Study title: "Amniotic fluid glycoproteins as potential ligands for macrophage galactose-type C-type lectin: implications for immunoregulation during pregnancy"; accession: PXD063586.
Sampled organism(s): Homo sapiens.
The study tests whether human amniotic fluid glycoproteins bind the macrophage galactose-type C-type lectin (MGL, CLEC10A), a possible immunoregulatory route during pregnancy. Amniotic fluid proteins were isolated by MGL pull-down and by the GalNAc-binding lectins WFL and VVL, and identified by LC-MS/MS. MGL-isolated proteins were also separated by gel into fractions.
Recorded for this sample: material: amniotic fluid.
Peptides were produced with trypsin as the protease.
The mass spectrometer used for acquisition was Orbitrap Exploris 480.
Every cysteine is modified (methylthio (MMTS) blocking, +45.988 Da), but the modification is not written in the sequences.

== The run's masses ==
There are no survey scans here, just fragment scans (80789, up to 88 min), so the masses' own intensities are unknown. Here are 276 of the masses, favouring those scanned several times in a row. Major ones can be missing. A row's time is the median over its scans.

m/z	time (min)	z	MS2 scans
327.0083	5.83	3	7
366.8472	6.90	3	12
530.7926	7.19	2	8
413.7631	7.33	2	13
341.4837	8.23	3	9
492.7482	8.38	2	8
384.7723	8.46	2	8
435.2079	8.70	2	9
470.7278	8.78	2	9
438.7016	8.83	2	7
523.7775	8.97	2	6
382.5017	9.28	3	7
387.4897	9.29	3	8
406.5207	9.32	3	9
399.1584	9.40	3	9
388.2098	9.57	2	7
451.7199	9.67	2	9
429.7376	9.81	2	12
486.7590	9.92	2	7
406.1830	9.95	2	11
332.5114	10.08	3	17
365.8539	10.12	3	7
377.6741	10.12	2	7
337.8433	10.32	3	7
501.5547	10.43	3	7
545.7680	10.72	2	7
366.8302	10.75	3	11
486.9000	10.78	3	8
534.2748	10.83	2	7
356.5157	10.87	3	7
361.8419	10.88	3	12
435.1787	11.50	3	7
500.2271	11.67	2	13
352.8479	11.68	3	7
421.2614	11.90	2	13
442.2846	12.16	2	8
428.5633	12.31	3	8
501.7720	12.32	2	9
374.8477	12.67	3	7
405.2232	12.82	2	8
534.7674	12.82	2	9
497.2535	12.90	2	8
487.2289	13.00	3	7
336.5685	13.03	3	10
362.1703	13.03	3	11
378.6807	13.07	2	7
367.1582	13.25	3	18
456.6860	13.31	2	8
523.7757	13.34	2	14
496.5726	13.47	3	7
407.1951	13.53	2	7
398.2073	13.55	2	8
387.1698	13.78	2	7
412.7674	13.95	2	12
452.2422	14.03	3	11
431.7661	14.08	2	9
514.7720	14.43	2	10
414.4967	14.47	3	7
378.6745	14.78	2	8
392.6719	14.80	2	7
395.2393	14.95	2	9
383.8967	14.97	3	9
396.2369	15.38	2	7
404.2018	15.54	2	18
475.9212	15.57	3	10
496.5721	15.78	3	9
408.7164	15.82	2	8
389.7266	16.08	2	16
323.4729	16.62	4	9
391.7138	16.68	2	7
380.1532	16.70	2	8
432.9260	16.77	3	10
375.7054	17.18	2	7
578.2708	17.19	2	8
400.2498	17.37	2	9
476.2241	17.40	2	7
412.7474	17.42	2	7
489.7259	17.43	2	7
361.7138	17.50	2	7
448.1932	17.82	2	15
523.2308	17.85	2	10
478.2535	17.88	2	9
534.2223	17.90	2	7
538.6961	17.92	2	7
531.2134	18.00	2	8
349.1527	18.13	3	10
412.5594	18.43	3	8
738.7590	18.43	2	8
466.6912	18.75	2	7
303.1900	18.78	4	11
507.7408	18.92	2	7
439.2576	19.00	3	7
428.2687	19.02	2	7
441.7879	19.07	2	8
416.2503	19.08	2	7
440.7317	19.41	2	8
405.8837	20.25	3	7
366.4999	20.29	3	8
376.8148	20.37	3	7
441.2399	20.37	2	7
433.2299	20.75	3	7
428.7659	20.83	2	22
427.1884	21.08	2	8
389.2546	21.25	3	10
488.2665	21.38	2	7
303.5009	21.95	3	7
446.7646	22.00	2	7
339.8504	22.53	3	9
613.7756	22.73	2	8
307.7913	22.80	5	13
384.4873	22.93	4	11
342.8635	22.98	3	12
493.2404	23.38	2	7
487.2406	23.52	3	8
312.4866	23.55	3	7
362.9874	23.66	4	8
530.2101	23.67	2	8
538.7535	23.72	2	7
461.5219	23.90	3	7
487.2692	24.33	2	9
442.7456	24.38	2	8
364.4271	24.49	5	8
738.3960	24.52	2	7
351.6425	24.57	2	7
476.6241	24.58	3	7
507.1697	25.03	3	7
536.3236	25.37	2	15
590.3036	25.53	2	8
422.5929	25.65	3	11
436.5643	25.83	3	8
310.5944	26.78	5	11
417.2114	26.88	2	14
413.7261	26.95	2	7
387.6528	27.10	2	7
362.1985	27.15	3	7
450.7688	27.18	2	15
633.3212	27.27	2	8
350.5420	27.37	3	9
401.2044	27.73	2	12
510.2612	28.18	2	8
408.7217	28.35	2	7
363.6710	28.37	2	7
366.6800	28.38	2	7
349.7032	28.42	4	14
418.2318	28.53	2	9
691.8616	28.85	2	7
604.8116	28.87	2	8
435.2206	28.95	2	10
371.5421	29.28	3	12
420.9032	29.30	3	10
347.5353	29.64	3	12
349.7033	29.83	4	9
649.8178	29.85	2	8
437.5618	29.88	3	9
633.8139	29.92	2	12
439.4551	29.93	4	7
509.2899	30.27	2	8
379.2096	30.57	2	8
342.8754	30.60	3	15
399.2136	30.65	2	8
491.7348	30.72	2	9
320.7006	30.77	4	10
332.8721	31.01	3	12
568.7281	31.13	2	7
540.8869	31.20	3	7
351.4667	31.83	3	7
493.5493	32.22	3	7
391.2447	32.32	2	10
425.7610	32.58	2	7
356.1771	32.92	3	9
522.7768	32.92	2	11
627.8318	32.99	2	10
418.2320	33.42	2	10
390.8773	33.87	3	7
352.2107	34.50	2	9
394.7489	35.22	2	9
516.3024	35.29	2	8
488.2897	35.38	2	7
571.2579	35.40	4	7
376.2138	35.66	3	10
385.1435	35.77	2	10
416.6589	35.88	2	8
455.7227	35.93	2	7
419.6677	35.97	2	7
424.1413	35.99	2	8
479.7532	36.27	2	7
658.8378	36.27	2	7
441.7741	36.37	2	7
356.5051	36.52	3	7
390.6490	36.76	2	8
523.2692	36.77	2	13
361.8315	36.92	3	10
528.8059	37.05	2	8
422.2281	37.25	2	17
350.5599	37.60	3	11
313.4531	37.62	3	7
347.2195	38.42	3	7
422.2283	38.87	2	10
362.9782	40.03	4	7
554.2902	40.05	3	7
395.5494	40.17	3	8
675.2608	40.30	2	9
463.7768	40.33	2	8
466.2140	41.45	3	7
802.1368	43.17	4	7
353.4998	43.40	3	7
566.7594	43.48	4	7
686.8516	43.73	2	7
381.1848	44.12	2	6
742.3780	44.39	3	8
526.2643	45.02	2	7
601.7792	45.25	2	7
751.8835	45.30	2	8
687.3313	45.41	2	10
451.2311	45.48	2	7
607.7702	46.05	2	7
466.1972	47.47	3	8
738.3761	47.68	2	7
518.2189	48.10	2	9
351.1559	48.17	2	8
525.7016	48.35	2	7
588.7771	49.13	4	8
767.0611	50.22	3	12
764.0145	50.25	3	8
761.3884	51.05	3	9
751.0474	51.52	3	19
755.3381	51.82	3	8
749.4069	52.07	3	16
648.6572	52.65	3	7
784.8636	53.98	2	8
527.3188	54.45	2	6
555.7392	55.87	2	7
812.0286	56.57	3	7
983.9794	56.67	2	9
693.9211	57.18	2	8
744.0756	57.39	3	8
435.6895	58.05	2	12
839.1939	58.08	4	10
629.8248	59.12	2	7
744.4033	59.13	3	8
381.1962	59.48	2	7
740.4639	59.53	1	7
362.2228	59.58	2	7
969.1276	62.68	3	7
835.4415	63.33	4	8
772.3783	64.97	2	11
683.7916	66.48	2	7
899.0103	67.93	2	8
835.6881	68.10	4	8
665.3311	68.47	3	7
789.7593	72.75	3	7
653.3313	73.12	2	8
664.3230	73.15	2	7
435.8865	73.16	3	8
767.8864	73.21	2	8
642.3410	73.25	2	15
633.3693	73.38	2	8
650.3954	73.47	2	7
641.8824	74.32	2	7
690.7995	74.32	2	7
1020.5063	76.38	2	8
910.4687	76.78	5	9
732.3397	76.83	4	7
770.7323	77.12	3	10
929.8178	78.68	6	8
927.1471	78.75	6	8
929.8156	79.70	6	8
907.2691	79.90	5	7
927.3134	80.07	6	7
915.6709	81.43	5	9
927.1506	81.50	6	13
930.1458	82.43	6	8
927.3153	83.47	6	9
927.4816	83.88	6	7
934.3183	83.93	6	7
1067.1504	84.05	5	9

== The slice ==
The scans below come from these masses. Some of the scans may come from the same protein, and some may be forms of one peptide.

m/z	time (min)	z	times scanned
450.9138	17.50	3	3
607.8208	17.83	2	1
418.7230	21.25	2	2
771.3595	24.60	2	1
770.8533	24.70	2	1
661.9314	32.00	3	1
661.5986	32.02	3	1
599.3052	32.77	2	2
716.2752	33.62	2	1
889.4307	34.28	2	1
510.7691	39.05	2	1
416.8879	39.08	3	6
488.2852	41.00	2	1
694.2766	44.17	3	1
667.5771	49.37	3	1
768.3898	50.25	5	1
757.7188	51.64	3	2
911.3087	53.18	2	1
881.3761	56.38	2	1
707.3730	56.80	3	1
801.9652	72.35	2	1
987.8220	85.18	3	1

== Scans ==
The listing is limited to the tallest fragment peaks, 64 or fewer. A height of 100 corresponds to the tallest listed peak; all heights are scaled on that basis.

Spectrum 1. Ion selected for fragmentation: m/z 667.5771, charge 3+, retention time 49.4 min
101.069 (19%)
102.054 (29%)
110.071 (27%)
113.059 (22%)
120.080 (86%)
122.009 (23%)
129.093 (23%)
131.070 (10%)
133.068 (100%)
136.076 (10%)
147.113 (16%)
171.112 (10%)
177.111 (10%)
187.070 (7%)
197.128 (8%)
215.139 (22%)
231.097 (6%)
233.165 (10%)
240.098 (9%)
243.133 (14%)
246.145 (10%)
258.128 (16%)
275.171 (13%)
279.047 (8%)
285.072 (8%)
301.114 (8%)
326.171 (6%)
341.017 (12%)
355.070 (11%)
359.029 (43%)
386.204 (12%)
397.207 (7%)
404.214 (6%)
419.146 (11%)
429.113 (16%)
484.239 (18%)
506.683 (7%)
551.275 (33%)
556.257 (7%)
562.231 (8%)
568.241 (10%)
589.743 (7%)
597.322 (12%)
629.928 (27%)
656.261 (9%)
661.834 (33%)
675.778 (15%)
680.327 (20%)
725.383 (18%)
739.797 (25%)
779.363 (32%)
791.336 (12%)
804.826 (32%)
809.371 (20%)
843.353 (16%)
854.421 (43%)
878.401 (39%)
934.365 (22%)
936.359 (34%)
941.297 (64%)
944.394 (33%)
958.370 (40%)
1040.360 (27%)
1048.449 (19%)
Assignments: 147.113 [y1] | 275.171 [y2] | 404.214 [y3] | 551.275 [y4] | 680.327 [y5] | 809.371 [y6] | 958.370 [y7] | 941.297 [b8] | 1040.360 [b9] | 386.204 [y3-H2O] | 122.009 [a1] | 285.072 [a2] | 101.069 [imm(Q)] | 102.054 [imm(E)] | 110.071 [imm(H)] | 120.080 [imm(F)] | 136.076 [imm(Y)]
Leading candidate: CYFHDGDGVCEEFEQK isolated at M+3 0.99

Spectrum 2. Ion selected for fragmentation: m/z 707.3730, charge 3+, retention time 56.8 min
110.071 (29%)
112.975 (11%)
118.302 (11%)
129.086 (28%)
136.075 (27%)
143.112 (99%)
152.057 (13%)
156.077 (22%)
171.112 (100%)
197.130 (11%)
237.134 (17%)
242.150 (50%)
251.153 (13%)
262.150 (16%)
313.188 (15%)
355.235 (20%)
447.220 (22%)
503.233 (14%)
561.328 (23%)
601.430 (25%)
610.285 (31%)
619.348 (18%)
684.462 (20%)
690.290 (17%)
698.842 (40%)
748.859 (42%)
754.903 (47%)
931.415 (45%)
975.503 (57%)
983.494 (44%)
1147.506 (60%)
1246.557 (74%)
Assignments: 447.220 [y4] | 610.285 [y5] | 931.415 [y8] | 1147.506 [y10] | 1246.557 [y11] | 748.859 [y13^2] | 975.503 [y18^2] | 171.112 [b2] | 242.150 [b3] | 313.188 [b4] | 237.134 [internal VH] | 251.153 [internal HL] | 355.235 [internal AAVI] | 110.071 [imm(H)] | 136.075 [imm(Y)]
Leading candidate: VAAAVIVHLVTDGTYYGDQK 0.90

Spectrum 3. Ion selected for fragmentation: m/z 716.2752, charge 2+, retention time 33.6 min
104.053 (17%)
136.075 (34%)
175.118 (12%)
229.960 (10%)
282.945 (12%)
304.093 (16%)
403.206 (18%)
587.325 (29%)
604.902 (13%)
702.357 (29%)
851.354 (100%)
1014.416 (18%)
Assignments: 175.118 [y1] | 403.206 [y3] | 587.325 [y5] | 702.357 [y6] | 851.354 [y7] | 1014.416 [y8] | 304.093 [b3] | 104.053 [imm(M)] | 136.075 [imm(Y)]
Leading candidate: MGDNYCDAINNR 0.99

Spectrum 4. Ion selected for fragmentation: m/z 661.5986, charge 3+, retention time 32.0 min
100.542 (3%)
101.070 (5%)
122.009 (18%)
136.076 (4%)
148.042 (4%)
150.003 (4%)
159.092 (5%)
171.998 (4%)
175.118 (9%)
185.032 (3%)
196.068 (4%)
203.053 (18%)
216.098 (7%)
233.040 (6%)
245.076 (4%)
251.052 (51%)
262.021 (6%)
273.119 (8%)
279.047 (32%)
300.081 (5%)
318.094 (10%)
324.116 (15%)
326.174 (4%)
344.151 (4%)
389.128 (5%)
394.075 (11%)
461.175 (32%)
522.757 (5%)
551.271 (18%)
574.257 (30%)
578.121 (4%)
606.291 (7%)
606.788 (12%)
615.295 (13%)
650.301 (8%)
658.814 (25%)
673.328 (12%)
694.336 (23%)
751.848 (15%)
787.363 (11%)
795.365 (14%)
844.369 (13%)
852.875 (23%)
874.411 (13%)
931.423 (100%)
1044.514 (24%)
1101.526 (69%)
Assignments: 175.118 [y1] | 324.116 [y2] | 461.175 [y3] | 574.257 [y4] | 673.328 [y5] | 787.363 [y6] | 874.411 [y7] | 931.423 [y8] | 1044.514 [y9] | 522.757 [y9^2] | 1101.526 [y10] | 551.271 [y10^2] | 615.295 [y11^2] | 658.814 [y12^2] | 694.336 [y13^2] | 751.848 [y14^2] | 795.365 [y15^2] | 852.875 [y16^2] | 279.047 [b2] | 394.075 [b3] | 606.291 [y11-H2O^2] | 606.788 [y11-NH3^2] | 650.301 [y12-NH3^2] | 844.369 [y16-NH3^2] | 578.121 [b5-H2O] | 122.009 [a1] | 251.052 [a2] | 216.098 [internal SQ] | 245.076 [internal ED] | 273.119 [internal SQG] | 300.081 [internal DSD-H2O] | 318.094 [internal DSD] | 389.128 [internal DSDA] | 101.070 [imm(Q)]
Leading candidate: CEDSDASQGLGSNVIHCR 0.99

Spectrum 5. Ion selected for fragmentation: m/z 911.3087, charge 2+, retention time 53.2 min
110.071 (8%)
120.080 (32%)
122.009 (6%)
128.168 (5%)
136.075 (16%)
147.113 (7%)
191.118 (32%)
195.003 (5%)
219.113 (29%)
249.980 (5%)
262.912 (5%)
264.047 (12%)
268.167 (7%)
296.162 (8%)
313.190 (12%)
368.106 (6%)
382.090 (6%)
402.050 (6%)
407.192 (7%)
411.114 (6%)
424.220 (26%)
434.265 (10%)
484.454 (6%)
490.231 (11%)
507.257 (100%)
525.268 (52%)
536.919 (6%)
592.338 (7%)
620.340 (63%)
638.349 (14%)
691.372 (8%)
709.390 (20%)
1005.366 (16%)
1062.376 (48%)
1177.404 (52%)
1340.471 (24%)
Assignments: 147.113 [y1] | 434.265 [y4] | 1005.366 [y9] | 1062.376 [y10] | 1177.404 [y11] | 1340.471 [y12] | 219.113 [b2] | 368.106 [b3] | 191.118 [a2] | 120.080 [imm(F)] | 136.075 [imm(Y)]
Leading candidate: AFCNYDGGDCCTSTVK 0.99

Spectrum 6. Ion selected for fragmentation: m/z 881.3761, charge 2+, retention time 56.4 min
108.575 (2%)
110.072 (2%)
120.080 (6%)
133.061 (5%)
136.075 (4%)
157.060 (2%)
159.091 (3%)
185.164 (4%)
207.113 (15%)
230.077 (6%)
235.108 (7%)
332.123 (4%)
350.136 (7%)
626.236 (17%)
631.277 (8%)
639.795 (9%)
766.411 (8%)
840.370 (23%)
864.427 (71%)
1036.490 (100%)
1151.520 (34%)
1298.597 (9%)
Assignments: 626.236 [y5] | 840.370 [y7] | 1036.490 [y9] | 1151.520 [y10] | 1298.597 [y11] | 235.108 [b2] | 350.136 [b3] | 332.123 [b3-H2O] | 207.113 [a2] | 230.077 [internal DN] | 120.080 [imm(F)]
Leading candidate: SFDNFDPVTLSSCQR 0.90

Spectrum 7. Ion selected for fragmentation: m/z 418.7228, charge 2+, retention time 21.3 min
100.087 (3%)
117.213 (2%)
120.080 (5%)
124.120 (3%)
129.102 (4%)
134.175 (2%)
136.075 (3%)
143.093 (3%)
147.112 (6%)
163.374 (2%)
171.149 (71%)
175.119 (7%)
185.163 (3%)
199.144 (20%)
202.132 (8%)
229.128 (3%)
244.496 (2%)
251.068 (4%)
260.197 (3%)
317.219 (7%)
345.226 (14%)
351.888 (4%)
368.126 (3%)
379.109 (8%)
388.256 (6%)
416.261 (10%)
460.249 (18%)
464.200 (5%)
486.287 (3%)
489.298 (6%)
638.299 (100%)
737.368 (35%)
Assignments: 147.112 [y1] | 260.197 [y2] | 317.219 [y3] | 388.256 [y4] | 489.298 [y5] | 638.299 [y6] | 737.368 [y7] | 199.144 [b2] | 129.102 [y1-H2O] | 171.149 [a2] | 379.109 [internal CTAG]
Leading candidate: VVCTAGLK 0.99

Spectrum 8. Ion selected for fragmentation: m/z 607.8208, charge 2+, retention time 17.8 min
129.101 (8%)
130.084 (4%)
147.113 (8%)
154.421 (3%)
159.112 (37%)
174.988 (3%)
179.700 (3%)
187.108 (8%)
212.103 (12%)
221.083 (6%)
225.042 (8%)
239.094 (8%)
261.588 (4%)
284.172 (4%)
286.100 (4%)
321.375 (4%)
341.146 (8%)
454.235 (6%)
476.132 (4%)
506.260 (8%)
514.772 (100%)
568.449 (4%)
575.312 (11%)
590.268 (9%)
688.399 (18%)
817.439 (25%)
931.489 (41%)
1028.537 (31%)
Assignments: 147.113 [y1] | 575.312 [y5] | 688.399 [y6] | 817.439 [y7] | 931.489 [y8] | 1028.537 [y9] | 514.772 [y9^2] | 187.108 [b2] | 129.101 [y1-H2O] | 506.260 [y9-NH3^2] | 159.112 [a2] | 212.103 [internal PN] | 341.146 [internal PNE]
Leading candidate: SVPNELNSNLK 0.99

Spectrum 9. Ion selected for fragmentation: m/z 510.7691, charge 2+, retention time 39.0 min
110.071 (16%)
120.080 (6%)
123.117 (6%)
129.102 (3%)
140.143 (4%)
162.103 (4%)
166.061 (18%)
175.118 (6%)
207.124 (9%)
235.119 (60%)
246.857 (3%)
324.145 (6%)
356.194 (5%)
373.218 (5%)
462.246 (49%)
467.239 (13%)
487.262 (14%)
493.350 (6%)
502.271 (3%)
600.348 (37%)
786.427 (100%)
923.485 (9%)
Assignments: 175.118 [y1] | 373.218 [y3] | 487.262 [y4] | 600.348 [y5] | 786.427 [y6] | 923.485 [y7] | 462.246 [y7^2] | 235.119 [b2] | 356.194 [y3-NH3] | 207.124 [a2] | 324.145 [internal HW] | 110.071 [imm(H)]
Leading candidate: PHWLNPTR 0.90

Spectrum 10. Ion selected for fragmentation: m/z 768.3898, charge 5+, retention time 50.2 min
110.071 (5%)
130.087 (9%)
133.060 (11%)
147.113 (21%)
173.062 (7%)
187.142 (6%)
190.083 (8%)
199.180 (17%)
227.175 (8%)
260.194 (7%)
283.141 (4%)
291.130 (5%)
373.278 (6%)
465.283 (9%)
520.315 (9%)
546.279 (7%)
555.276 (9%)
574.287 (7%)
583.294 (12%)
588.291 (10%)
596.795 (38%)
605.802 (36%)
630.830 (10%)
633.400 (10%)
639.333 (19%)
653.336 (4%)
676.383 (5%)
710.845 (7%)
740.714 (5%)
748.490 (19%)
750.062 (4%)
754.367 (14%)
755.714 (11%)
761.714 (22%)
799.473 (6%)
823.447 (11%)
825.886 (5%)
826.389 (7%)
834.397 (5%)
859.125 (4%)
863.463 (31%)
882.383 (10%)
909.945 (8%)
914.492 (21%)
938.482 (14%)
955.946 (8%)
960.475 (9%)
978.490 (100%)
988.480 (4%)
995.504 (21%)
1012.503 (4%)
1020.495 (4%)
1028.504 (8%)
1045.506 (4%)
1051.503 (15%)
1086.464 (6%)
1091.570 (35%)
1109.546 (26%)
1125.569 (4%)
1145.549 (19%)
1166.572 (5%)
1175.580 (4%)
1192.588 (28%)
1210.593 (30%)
Assignments: nothing assigned
Leading candidate: no peptide assigned
Part of the spectrum fits: IITHPNFNGNTLDNDIM[Oxidation]LIK, charge 3, m/z 767.06; its peaks: 147.113 [y1] | 227.175 [b2] | 260.194 [y2] | 373.278 [y3] | 465.283 [b4] | 520.315 [y4] | 633.400 [y5] | 823.447 [b7]

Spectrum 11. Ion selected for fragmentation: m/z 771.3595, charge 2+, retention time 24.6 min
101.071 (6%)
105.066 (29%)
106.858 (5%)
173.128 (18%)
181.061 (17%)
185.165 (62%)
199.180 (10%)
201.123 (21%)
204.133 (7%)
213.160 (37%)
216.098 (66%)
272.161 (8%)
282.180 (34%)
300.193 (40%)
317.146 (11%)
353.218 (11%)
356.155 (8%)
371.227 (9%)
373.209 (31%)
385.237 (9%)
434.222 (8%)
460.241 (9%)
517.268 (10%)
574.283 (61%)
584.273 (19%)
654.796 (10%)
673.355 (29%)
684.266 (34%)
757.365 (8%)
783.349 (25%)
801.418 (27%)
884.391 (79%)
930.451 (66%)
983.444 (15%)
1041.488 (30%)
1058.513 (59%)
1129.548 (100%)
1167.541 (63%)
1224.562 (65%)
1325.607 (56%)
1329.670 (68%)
Assignments: 204.133 [y2] | 434.222 [y4] | 684.266 [y6] | 783.349 [y7] | 884.391 [y8] | 983.444 [y9] | 1167.541 [y11] | 584.273 [y11^2] | 1224.562 [y12] | 1325.607 [y13] | 216.098 [b2] | 317.146 [b3] | 654.796 [y13-NH3^2] | 356.155 [b4-H2O] | 282.180 [internal VTV-H2O] | 300.193 [internal VTV] | 101.071 [imm(Q)]
Leading candidate: SQTGPSVTVTCTEGK isolated at M+1 0.90

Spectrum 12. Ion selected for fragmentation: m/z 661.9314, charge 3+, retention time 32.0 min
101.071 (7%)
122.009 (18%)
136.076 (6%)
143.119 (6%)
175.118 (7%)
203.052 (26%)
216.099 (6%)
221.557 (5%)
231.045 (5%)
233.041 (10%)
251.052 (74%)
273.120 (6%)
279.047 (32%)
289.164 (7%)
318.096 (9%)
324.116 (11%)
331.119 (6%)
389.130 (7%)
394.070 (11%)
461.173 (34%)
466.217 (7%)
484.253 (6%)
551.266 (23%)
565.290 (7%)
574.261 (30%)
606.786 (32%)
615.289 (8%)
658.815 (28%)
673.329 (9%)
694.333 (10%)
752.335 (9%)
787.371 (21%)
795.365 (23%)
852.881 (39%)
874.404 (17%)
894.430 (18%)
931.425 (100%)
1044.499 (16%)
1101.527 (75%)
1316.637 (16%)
Assignments: 175.118 [y1] | 324.116 [y2] | 461.173 [y3] | 574.261 [y4] | 673.329 [y5] | 787.371 [y6] | 874.404 [y7] | 931.425 [y8] | 466.217 [y8^2] | 1044.499 [y9] | 1101.527 [y10] | 551.266 [y10^2] | 615.289 [y11^2] | 1316.637 [y12] | 658.815 [y12^2] | 694.333 [y13^2] | 795.365 [y15^2] | 852.881 [y16^2] | 279.047 [b2] | 394.070 [b3] | 606.786 [y11-NH3^2] | 122.009 [a1] | 251.052 [a2] | 216.099 [internal SQ] | 273.120 [internal SQG] | 318.096 [internal DSD] | 389.130 [internal DSDA] | 101.071 [imm(Q)]
Leading candidate: CEDSDASQGLGSNVIHCR isolated at M+1 0.99

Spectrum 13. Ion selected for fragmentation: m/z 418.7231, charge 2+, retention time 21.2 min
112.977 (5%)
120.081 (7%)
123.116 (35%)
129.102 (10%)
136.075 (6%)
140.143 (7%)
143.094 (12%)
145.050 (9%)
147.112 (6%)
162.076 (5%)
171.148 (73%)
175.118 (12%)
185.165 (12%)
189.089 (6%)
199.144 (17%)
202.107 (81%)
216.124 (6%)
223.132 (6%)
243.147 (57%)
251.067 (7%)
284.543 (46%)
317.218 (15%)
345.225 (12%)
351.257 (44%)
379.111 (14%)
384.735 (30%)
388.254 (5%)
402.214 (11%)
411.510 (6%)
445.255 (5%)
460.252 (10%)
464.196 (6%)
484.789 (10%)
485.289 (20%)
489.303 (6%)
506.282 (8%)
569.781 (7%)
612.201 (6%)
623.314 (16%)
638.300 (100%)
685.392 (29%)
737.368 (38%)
The same precursor as scan 7 and at about the same time. The peaks in common include scan 7's b2, y1, y3, y4, y5, y6 and y7.
Assignments: 147.112 [y1] | 317.218 [y3] | 388.254 [y4] | 489.303 [y5] | 638.300 [y6] | 737.368 [y7] | 199.144 [b2] | 129.102 [y1-H2O] | 171.148 [a2] | 379.111 [internal CTAG]
Leading candidate: VVCTAGLK 0.99

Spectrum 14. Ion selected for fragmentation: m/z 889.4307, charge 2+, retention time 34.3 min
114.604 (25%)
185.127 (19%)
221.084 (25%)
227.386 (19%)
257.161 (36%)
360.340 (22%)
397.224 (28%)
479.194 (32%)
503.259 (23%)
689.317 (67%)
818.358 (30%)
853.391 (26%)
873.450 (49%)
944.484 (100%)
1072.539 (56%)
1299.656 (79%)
Assignments: 503.259 [y4] | 689.317 [y6] | 873.450 [y8] | 944.484 [y9] | 1072.539 [y10] | 1299.656 [y12] | 257.161 [b2] | 185.127 [internal AI]
Leading candidate: KQCANLQAAIADAEQR isolated at M+2 0.90

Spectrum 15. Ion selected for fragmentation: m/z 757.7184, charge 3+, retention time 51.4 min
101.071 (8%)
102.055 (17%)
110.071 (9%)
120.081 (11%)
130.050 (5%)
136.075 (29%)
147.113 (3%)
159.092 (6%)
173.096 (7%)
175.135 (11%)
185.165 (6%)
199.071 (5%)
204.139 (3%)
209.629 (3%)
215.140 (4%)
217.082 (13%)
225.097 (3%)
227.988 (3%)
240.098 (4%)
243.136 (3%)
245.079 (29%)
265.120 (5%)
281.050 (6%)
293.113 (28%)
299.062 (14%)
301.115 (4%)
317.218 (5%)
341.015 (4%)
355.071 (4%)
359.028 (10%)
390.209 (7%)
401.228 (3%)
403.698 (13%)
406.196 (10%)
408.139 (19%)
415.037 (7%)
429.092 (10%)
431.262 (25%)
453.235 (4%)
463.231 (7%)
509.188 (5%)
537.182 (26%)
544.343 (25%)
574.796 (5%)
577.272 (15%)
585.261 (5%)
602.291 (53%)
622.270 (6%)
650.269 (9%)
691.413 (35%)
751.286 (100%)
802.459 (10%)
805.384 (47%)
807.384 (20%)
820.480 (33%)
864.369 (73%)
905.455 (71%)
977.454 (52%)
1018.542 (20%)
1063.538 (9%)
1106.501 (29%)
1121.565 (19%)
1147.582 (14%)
Assignments: 147.113 [y1] | 293.113 [b2] | 408.139 [b3] | 537.182 [b4] | 650.269 [b5] | 602.291 [b10-NH3^2] | 265.120 [a2] | 509.188 [a4] | 622.270 [a5] | 102.055 [imm(E)] | 120.081 [imm(F)] | 136.075 [imm(Y)]
Leading candidate: YEDEINKRTAAENEFVTLK isolated at M+1 0.40

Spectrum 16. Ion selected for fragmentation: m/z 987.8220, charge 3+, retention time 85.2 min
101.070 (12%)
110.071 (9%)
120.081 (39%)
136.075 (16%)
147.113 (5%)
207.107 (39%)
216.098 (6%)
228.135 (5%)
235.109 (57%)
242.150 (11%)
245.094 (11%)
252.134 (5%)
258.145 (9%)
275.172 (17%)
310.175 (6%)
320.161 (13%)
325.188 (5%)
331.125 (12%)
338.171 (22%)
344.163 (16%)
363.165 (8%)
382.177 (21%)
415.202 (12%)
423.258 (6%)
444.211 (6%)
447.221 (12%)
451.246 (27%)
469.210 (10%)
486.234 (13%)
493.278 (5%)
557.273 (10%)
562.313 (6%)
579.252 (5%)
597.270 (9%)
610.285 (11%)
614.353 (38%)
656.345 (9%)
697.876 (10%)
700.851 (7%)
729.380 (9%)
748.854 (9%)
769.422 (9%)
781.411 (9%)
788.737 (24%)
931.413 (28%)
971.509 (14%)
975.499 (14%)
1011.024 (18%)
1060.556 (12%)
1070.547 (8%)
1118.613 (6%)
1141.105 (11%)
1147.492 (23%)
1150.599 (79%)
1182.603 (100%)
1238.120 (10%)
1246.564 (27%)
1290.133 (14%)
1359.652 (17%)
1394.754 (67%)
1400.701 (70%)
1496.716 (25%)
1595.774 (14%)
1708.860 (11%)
Assignments: 147.113 [y1] | 275.172 [y2] | 447.221 [y4] | 610.285 [y5] | 931.413 [y8] | 1147.492 [y10] | 1246.564 [y11] | 1359.652 [y12] | 1496.716 [y13] | 748.854 [y13^2] | 1595.774 [y14] | 1708.860 [y15] | 975.499 [y18^2] | 1011.024 [y19^2] | 1060.556 [y20^2] | 1182.603 [y22^2] | 1290.133 [y24^2] | 235.109 [b2] | 382.177 [b3] | 469.210 [b4] | 597.270 [b5] | 258.145 [y2-NH3] | 1150.599 [y22-CH4SO^2] | 1238.120 [y23-NH3^2] | 579.252 [b5-H2O] | 216.098 [internal SQ] | 242.150 [internal VAA] | 245.094 [internal PM[Oxidation]] | 344.163 [internal PM[Oxidation]V] | 363.165 [internal FSQ] | 415.202 [internal PM[Oxidation]VA] | 557.273 [internal PM[Oxidation]VAAA] | 101.070 [imm(Q)] | 110.071 [imm(H)] | 120.081 [imm(F)] | 136.075 [imm(Y)]
Leading candidate: AYFSQPM[Oxidation]VAAAVIVHLVTDGTYYGDQK isolated at M+1 0.99

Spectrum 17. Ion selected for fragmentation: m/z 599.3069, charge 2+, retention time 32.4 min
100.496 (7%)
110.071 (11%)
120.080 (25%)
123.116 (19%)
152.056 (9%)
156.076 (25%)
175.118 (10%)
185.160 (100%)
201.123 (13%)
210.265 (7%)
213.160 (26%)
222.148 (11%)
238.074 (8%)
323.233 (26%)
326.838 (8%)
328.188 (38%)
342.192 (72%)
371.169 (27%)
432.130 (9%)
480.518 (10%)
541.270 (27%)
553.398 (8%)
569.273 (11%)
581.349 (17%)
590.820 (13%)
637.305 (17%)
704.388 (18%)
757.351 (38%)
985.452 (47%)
Assignments: 156.076 [y1] | 371.169 [y3] | 541.270 [y5] | 757.351 [y7] | 985.452 [y9] | 213.160 [b2] | 328.188 [b3] | 110.071 [imm(H)]
Leading candidate: VIDLSEGISQH 0.99

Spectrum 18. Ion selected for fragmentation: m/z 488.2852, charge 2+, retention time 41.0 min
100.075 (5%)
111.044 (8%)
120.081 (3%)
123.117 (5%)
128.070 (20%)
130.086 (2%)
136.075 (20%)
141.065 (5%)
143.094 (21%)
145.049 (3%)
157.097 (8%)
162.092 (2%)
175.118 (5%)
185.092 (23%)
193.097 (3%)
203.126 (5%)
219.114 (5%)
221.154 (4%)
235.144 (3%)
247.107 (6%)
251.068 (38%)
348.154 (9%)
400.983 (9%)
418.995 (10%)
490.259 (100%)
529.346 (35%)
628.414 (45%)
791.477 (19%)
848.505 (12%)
Assignments: 175.118 [y1] | 529.346 [y4] | 628.414 [y5] | 791.477 [y6] | 848.505 [y7] | 128.070 [b1] | 185.092 [b2] | 348.154 [b3] | 100.075 [a1] | 157.097 [a2] | 136.075 [imm(Y)]
Leading candidate: [Delta:H(2)C(2)]-TGYVLQIR 0.75

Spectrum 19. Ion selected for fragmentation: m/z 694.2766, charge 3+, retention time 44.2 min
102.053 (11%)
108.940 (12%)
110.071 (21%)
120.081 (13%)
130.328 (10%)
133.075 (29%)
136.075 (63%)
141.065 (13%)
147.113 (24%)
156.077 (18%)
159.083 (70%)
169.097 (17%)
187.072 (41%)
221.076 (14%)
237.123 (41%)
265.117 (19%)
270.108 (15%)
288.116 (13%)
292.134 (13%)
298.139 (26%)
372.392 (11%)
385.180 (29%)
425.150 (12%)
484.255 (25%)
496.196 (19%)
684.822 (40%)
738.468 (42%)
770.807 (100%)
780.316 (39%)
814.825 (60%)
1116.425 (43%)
Assignments: 147.113 [y1] | 425.150 [y3] | 496.196 [y4] | 780.316 [y6] | 770.807 [y13^2] | 187.072 [b2] | 288.116 [b3] | 270.108 [b3-H2O] | 298.139 [internal PAE] | 110.071 [imm(H)] | 120.081 [imm(F)] | 136.075 [imm(Y)]
Leading candidate: GETYSPAEQSCVHFACEK isolated at M+3 0.90

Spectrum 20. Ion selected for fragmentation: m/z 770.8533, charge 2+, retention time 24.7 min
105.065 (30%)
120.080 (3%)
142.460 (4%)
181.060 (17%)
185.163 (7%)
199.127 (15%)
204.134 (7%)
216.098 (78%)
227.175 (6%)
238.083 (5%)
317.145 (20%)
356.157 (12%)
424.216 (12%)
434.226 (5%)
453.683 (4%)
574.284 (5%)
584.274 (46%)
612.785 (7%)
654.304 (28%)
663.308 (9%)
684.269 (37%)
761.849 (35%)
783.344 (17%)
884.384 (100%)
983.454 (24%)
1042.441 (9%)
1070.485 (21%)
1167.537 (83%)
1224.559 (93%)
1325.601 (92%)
Assignments: 204.134 [y2] | 434.226 [y4] | 684.269 [y6] | 783.344 [y7] | 884.384 [y8] | 983.454 [y9] | 1070.485 [y10] | 1167.537 [y11] | 584.274 [y11^2] | 1224.559 [y12] | 612.785 [y12^2] | 1325.601 [y13] | 663.308 [y13^2] | 216.098 [b2] | 317.145 [b3] | 654.304 [y13-H2O^2] | 356.157 [b4-H2O] | 761.849 [parent-H2O^2]
Leading candidate: SQTGPSVTVTCTEGK 0.99

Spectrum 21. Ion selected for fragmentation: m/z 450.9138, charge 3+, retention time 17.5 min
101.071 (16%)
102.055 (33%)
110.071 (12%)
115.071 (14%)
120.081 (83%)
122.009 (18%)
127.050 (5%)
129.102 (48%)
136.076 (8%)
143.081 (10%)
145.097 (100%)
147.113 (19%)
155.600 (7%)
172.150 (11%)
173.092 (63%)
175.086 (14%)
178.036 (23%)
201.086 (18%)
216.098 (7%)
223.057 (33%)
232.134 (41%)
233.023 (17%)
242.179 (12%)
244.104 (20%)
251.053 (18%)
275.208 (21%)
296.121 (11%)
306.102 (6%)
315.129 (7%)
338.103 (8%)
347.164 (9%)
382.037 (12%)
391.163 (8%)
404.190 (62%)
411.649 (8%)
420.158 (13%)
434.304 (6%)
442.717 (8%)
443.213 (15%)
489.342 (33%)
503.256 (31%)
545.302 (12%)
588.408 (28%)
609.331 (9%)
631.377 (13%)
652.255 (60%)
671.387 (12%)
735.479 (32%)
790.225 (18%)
Assignments: 147.113 [y1] | 275.208 [y2] | 489.342 [y4] | 588.408 [y5] | 735.479 [y6] | 173.092 [b2] | 129.102 [y1-H2O] | 545.302 [y9-H2O^2] | 145.097 [a2] | 315.129 [internal AEN] | 391.163 [internal NEF] | 102.055 [imm(E)] | 120.081 [imm(F)]
Leading candidate: TAAENEFVTLKK 0.95

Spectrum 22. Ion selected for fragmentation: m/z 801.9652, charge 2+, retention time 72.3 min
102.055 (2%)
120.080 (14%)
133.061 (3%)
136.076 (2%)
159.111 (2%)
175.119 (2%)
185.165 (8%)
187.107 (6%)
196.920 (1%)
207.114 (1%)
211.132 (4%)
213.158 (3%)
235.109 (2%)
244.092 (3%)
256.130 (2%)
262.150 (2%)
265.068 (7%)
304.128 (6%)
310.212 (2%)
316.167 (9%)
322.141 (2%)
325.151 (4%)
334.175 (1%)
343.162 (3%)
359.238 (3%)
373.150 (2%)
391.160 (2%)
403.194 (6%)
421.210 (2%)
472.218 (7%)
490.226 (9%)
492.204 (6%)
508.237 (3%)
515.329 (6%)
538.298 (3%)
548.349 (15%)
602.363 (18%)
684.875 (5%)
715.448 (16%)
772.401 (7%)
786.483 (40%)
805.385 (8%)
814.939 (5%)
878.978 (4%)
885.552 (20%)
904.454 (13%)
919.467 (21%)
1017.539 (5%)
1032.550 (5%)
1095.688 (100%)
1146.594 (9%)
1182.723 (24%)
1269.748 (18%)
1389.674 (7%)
Assignments: 175.119 [y1] | 359.238 [y3] | 515.329 [y5] | 602.363 [y6] | 715.448 [y7] | 786.483 [y8] | 885.552 [y9] | 1095.688 [y11] | 548.349 [y11^2] | 1182.723 [y12] | 1269.748 [y13] | 187.107 [b2] | 334.175 [b3] | 421.210 [b4] | 508.237 [b5] | 316.167 [b3-H2O] | 403.194 [b4-H2O] | 490.226 [b5-H2O] | 159.111 [a2] | 185.165 [internal LV-CO] | 207.114 [internal SF-CO] | 213.158 [internal LV] | 235.109 [internal SF] | 304.128 [internal SFS-H2O] | 310.212 [internal PLV] | 322.141 [internal SFS] | 120.080 [imm(F)]
Leading candidate: VSFSSPLVAISGVALR 0.99

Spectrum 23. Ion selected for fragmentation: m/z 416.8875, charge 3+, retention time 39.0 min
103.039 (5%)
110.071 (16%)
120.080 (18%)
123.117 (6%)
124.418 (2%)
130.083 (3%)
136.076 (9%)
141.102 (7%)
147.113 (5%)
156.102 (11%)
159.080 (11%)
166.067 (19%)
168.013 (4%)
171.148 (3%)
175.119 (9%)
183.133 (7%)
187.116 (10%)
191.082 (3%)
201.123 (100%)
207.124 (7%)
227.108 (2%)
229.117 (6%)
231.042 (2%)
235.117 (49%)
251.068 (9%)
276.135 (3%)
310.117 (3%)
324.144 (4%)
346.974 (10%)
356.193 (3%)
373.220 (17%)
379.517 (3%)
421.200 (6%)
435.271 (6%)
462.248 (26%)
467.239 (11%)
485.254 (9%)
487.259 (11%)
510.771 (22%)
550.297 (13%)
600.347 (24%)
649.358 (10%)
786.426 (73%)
Compared with scan 9, the neutral mass is about 228.12 Da heavier. Recurring here: that scan's y1, y3, y4, y5, y6 and y7^2.
Assignments: 175.119 [y1] | 373.220 [y3] | 187.116 [y3^2] | 487.259 [y4] | 600.347 [y5] | 786.426 [y6] | 462.248 [y7^2] | 510.771 [y8^2] | 229.117 [b2] | 356.193 [y3-NH3] | 201.123 [a2] | 207.124 [internal PH-CO] | 235.117 [internal PH] | 324.144 [internal HW] | 421.200 [internal PHW] | 110.071 [imm(H)]
Leading candidate: DIPHWLNPTR 0.99

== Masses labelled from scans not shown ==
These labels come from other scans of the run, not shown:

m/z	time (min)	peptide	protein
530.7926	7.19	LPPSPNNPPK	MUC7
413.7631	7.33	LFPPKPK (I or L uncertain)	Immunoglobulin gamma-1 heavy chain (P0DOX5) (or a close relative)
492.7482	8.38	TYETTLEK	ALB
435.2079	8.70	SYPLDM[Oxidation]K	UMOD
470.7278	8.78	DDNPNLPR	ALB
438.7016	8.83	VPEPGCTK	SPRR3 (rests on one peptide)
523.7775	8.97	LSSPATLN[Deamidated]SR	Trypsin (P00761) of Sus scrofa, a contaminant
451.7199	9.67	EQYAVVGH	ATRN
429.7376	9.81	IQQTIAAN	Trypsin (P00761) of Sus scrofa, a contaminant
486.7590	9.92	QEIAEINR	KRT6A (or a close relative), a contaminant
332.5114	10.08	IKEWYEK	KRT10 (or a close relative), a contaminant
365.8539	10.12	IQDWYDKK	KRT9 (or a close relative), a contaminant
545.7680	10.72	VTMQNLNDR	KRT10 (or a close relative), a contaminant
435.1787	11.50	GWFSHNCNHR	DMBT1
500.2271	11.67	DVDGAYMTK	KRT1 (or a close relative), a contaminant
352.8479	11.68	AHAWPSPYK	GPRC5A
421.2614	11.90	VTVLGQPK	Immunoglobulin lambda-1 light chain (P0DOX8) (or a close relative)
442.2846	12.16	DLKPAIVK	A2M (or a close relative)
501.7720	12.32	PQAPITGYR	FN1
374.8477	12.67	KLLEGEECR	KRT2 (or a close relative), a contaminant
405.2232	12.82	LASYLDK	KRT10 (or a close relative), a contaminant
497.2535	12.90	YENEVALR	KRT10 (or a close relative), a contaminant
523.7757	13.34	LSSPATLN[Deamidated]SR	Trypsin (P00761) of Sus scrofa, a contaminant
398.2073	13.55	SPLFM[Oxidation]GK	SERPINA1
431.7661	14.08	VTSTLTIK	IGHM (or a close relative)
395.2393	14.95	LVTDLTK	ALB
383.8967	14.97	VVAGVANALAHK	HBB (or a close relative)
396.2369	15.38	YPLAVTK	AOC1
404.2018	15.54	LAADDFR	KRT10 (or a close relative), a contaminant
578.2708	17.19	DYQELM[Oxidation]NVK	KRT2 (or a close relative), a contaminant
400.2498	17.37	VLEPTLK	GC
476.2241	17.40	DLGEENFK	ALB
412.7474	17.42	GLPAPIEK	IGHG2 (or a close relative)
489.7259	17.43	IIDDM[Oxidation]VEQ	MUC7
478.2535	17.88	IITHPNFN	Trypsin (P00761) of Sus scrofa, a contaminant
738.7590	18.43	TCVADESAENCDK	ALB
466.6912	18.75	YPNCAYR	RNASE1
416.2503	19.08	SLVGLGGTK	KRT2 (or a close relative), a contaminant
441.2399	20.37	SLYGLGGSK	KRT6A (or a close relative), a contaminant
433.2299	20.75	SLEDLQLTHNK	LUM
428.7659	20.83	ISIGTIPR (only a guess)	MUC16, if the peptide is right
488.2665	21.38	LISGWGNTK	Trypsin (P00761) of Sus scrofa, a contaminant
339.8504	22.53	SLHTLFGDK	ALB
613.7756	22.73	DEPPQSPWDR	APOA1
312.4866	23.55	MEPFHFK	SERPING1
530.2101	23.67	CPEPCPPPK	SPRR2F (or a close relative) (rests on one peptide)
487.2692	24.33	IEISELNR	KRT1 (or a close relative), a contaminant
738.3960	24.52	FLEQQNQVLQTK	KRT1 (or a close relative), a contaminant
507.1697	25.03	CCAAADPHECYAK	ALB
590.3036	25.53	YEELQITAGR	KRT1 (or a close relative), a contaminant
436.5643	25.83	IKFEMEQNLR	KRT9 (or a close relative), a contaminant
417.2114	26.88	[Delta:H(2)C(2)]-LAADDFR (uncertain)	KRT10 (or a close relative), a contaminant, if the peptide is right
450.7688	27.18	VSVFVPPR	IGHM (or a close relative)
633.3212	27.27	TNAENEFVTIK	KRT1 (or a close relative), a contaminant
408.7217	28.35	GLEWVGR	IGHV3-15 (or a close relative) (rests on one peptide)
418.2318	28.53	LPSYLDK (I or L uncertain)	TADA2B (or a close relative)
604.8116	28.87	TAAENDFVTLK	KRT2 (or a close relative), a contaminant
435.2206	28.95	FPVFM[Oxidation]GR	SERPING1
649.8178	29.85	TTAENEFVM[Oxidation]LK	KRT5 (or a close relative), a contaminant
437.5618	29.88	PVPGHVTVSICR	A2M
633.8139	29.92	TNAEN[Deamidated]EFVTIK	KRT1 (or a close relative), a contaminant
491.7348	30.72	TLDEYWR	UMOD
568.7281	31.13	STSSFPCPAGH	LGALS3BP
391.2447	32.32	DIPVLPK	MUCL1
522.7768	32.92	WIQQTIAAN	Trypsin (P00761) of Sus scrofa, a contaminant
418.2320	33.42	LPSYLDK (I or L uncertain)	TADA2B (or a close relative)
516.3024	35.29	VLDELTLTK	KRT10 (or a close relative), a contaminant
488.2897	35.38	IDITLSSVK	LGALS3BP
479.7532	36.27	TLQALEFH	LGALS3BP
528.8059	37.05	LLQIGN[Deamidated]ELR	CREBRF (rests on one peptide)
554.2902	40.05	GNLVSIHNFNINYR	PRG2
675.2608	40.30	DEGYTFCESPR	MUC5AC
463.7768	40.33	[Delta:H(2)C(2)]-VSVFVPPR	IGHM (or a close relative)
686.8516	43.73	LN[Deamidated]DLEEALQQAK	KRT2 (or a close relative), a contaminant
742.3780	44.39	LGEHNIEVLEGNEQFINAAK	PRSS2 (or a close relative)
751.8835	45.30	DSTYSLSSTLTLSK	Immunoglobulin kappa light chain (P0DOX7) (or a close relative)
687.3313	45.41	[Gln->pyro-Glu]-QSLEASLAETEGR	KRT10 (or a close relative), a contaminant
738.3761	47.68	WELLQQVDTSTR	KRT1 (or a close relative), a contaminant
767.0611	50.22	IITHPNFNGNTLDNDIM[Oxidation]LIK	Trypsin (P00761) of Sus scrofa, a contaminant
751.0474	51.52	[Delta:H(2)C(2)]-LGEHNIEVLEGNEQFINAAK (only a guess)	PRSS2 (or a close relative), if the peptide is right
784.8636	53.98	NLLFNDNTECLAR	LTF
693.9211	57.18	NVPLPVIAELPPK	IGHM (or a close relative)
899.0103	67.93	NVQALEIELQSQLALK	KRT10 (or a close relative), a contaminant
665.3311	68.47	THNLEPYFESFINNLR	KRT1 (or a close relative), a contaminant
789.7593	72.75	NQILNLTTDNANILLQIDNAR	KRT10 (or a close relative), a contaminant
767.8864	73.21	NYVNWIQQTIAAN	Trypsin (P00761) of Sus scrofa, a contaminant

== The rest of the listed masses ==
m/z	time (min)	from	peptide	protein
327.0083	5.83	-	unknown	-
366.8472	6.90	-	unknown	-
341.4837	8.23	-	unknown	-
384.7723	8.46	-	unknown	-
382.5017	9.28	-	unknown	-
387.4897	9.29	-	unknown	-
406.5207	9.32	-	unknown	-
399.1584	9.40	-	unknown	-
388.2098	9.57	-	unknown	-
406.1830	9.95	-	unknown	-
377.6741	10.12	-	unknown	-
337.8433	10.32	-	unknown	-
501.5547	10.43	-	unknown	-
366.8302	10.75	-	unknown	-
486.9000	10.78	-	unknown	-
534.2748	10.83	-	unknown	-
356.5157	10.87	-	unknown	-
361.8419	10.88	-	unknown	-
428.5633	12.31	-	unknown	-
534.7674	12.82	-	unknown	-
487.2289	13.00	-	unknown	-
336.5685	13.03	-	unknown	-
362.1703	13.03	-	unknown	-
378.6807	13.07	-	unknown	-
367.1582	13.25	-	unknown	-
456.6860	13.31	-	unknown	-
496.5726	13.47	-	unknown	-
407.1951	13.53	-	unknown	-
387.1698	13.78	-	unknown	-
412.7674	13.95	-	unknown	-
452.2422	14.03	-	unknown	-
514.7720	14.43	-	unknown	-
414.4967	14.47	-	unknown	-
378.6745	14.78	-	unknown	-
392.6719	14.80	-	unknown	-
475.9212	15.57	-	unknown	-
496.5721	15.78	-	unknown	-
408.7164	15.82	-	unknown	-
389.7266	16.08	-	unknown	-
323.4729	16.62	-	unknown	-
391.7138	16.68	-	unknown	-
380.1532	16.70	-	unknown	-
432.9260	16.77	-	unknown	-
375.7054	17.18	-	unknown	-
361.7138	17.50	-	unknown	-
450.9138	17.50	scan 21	TAAENEFVTLKK	KRT6A (or a close relative), a contaminant
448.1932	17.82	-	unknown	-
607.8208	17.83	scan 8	SVPNELNSNLK	PAPPA
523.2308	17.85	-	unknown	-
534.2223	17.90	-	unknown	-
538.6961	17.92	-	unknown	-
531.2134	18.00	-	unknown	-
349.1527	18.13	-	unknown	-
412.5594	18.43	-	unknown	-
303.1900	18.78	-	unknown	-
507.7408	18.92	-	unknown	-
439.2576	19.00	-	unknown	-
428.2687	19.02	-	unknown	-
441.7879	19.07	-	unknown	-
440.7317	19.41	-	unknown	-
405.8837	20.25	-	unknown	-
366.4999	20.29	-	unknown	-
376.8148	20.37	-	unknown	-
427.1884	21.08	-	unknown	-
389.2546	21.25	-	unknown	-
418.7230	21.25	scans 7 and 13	VVCTAGLK	PAPPA
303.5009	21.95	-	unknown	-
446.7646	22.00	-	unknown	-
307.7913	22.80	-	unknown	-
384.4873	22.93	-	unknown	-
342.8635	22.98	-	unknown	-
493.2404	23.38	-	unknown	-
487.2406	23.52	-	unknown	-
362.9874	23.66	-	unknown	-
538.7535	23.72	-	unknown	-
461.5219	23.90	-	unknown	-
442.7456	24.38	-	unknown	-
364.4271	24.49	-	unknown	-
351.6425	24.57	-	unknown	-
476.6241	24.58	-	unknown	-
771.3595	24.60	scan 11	SQTGPSVTVTCTEGK isolated at M+1	PAPPA
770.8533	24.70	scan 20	SQTGPSVTVTCTEGK	PAPPA
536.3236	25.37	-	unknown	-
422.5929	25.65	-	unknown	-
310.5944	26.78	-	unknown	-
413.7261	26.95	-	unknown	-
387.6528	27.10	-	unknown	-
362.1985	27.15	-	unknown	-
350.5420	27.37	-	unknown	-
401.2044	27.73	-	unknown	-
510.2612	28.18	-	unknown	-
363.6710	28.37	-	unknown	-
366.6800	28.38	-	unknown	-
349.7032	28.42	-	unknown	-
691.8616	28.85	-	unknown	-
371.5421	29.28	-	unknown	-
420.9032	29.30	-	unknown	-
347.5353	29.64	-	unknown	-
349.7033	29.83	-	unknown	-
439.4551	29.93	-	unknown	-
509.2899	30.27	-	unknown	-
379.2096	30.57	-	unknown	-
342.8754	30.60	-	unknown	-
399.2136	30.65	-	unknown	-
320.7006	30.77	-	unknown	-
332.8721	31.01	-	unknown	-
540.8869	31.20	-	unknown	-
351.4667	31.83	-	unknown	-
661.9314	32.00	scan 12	CEDSDASQGLGSNVIHCR isolated at M+1	PAPPA
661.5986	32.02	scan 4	CEDSDASQGLGSNVIHCR	PAPPA
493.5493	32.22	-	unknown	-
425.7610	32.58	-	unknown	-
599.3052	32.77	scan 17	VIDLSEGISQH	PAPPA
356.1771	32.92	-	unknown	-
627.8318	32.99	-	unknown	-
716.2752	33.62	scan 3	MGDNYCDAINNR	PAPPA
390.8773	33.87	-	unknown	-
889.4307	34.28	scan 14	KQCANLQAAIADAEQR isolated at M+2	KRT6A (or a close relative), a contaminant
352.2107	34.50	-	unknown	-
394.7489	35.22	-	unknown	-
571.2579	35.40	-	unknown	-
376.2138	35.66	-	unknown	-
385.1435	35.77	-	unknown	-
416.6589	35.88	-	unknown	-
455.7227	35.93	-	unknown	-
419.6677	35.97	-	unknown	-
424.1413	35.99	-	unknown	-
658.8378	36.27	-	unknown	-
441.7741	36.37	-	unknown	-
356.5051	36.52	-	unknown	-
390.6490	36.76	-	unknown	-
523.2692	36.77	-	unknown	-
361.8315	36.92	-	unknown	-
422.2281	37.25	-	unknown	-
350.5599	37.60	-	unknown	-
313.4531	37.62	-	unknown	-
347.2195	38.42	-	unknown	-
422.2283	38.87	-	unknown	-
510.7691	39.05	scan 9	PHWLNPTR	PAPPA
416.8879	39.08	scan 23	DIPHWLNPTR	PAPPA
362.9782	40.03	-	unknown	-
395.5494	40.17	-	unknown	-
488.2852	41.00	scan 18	[Delta:H(2)C(2)]-TGYVLQIR (uncertain)	PAPPA, if the peptide is right
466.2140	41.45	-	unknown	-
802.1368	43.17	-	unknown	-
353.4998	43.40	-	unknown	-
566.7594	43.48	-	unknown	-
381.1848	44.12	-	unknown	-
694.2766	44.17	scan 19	GETYSPAEQSCVHFACEK isolated at M+3	PAPPA
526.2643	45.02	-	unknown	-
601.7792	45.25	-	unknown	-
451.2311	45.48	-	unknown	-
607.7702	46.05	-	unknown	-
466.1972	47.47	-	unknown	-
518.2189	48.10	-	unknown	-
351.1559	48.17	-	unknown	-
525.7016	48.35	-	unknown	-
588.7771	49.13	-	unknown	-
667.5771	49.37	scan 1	CYFHDGDGVCEEFEQK isolated at M+3	PAPPA
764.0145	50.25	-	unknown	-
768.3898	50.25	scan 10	unknown	-
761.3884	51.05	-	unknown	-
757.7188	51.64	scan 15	YEDEINKRTAAENEFVTLK isolated at M+1 (only a guess)	KRT6A (or a close relative), a contaminant, if the peptide is right
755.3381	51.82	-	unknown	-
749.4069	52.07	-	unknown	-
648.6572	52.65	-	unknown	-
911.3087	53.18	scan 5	AFCNYDGGDCCTSTVK	PAPPA
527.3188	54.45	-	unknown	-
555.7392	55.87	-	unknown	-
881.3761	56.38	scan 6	SFDNFDPVTLSSCQR	PAPPA
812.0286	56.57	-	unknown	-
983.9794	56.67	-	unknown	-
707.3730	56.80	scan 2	VAAAVIVHLVTDGTYYGDQK	PAPPA
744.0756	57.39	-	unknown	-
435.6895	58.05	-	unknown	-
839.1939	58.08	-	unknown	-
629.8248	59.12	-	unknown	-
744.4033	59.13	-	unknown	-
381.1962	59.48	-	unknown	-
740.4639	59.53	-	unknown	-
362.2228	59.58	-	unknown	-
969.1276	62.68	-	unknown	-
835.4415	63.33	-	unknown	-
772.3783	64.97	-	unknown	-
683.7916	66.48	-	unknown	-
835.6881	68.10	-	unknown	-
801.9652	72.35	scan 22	VSFSSPLVAISGVALR	PAPPA
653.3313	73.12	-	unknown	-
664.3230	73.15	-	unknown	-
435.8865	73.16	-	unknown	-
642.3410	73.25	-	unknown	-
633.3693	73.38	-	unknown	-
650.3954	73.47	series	likely a PEG-type polymer or detergent, one of a series with steps of C2H4O	-
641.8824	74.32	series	likely a PEG-type polymer or detergent, one of a series with steps of C2H4O	-
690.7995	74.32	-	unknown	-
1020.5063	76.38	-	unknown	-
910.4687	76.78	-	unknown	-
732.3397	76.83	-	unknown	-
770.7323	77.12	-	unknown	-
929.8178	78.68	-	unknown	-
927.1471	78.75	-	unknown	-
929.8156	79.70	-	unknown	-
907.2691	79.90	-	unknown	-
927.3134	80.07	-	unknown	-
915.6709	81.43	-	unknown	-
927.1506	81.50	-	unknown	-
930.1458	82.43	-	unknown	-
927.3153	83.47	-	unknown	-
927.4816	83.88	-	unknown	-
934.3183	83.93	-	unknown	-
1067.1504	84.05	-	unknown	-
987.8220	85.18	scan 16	AYFSQPM[Oxidation]VAAAVIVHLVTDGTYYGDQK isolated at M+1	PAPPA

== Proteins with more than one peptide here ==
- Scans 1, 2, 3, 4, 5, 6, 7, 8, 9, 11, 12, 13, 16, 17, 19, 20, 22 and 23: 15 peptides of Pappalysin-1 (PAPPA, Q13219). These scans cover residues 990-1005, 1055-1065, 1088-1114, 1164-1212, 1259-1273, 1442-1459, 1479-1489, 1524-1533, 1537-1544 and 1562-1589 of its 1627 residues. Scan 18 may belong here too.
- Scans 14 and 21: 2 peptides of Keratin, type II cytoskeletal 6A (KRT6A, P02538), a common contaminant. These scans cover residues 261-272 and 400-415 of its 564 residues. Each could also come from a close relative. Scan 15 may belong here too.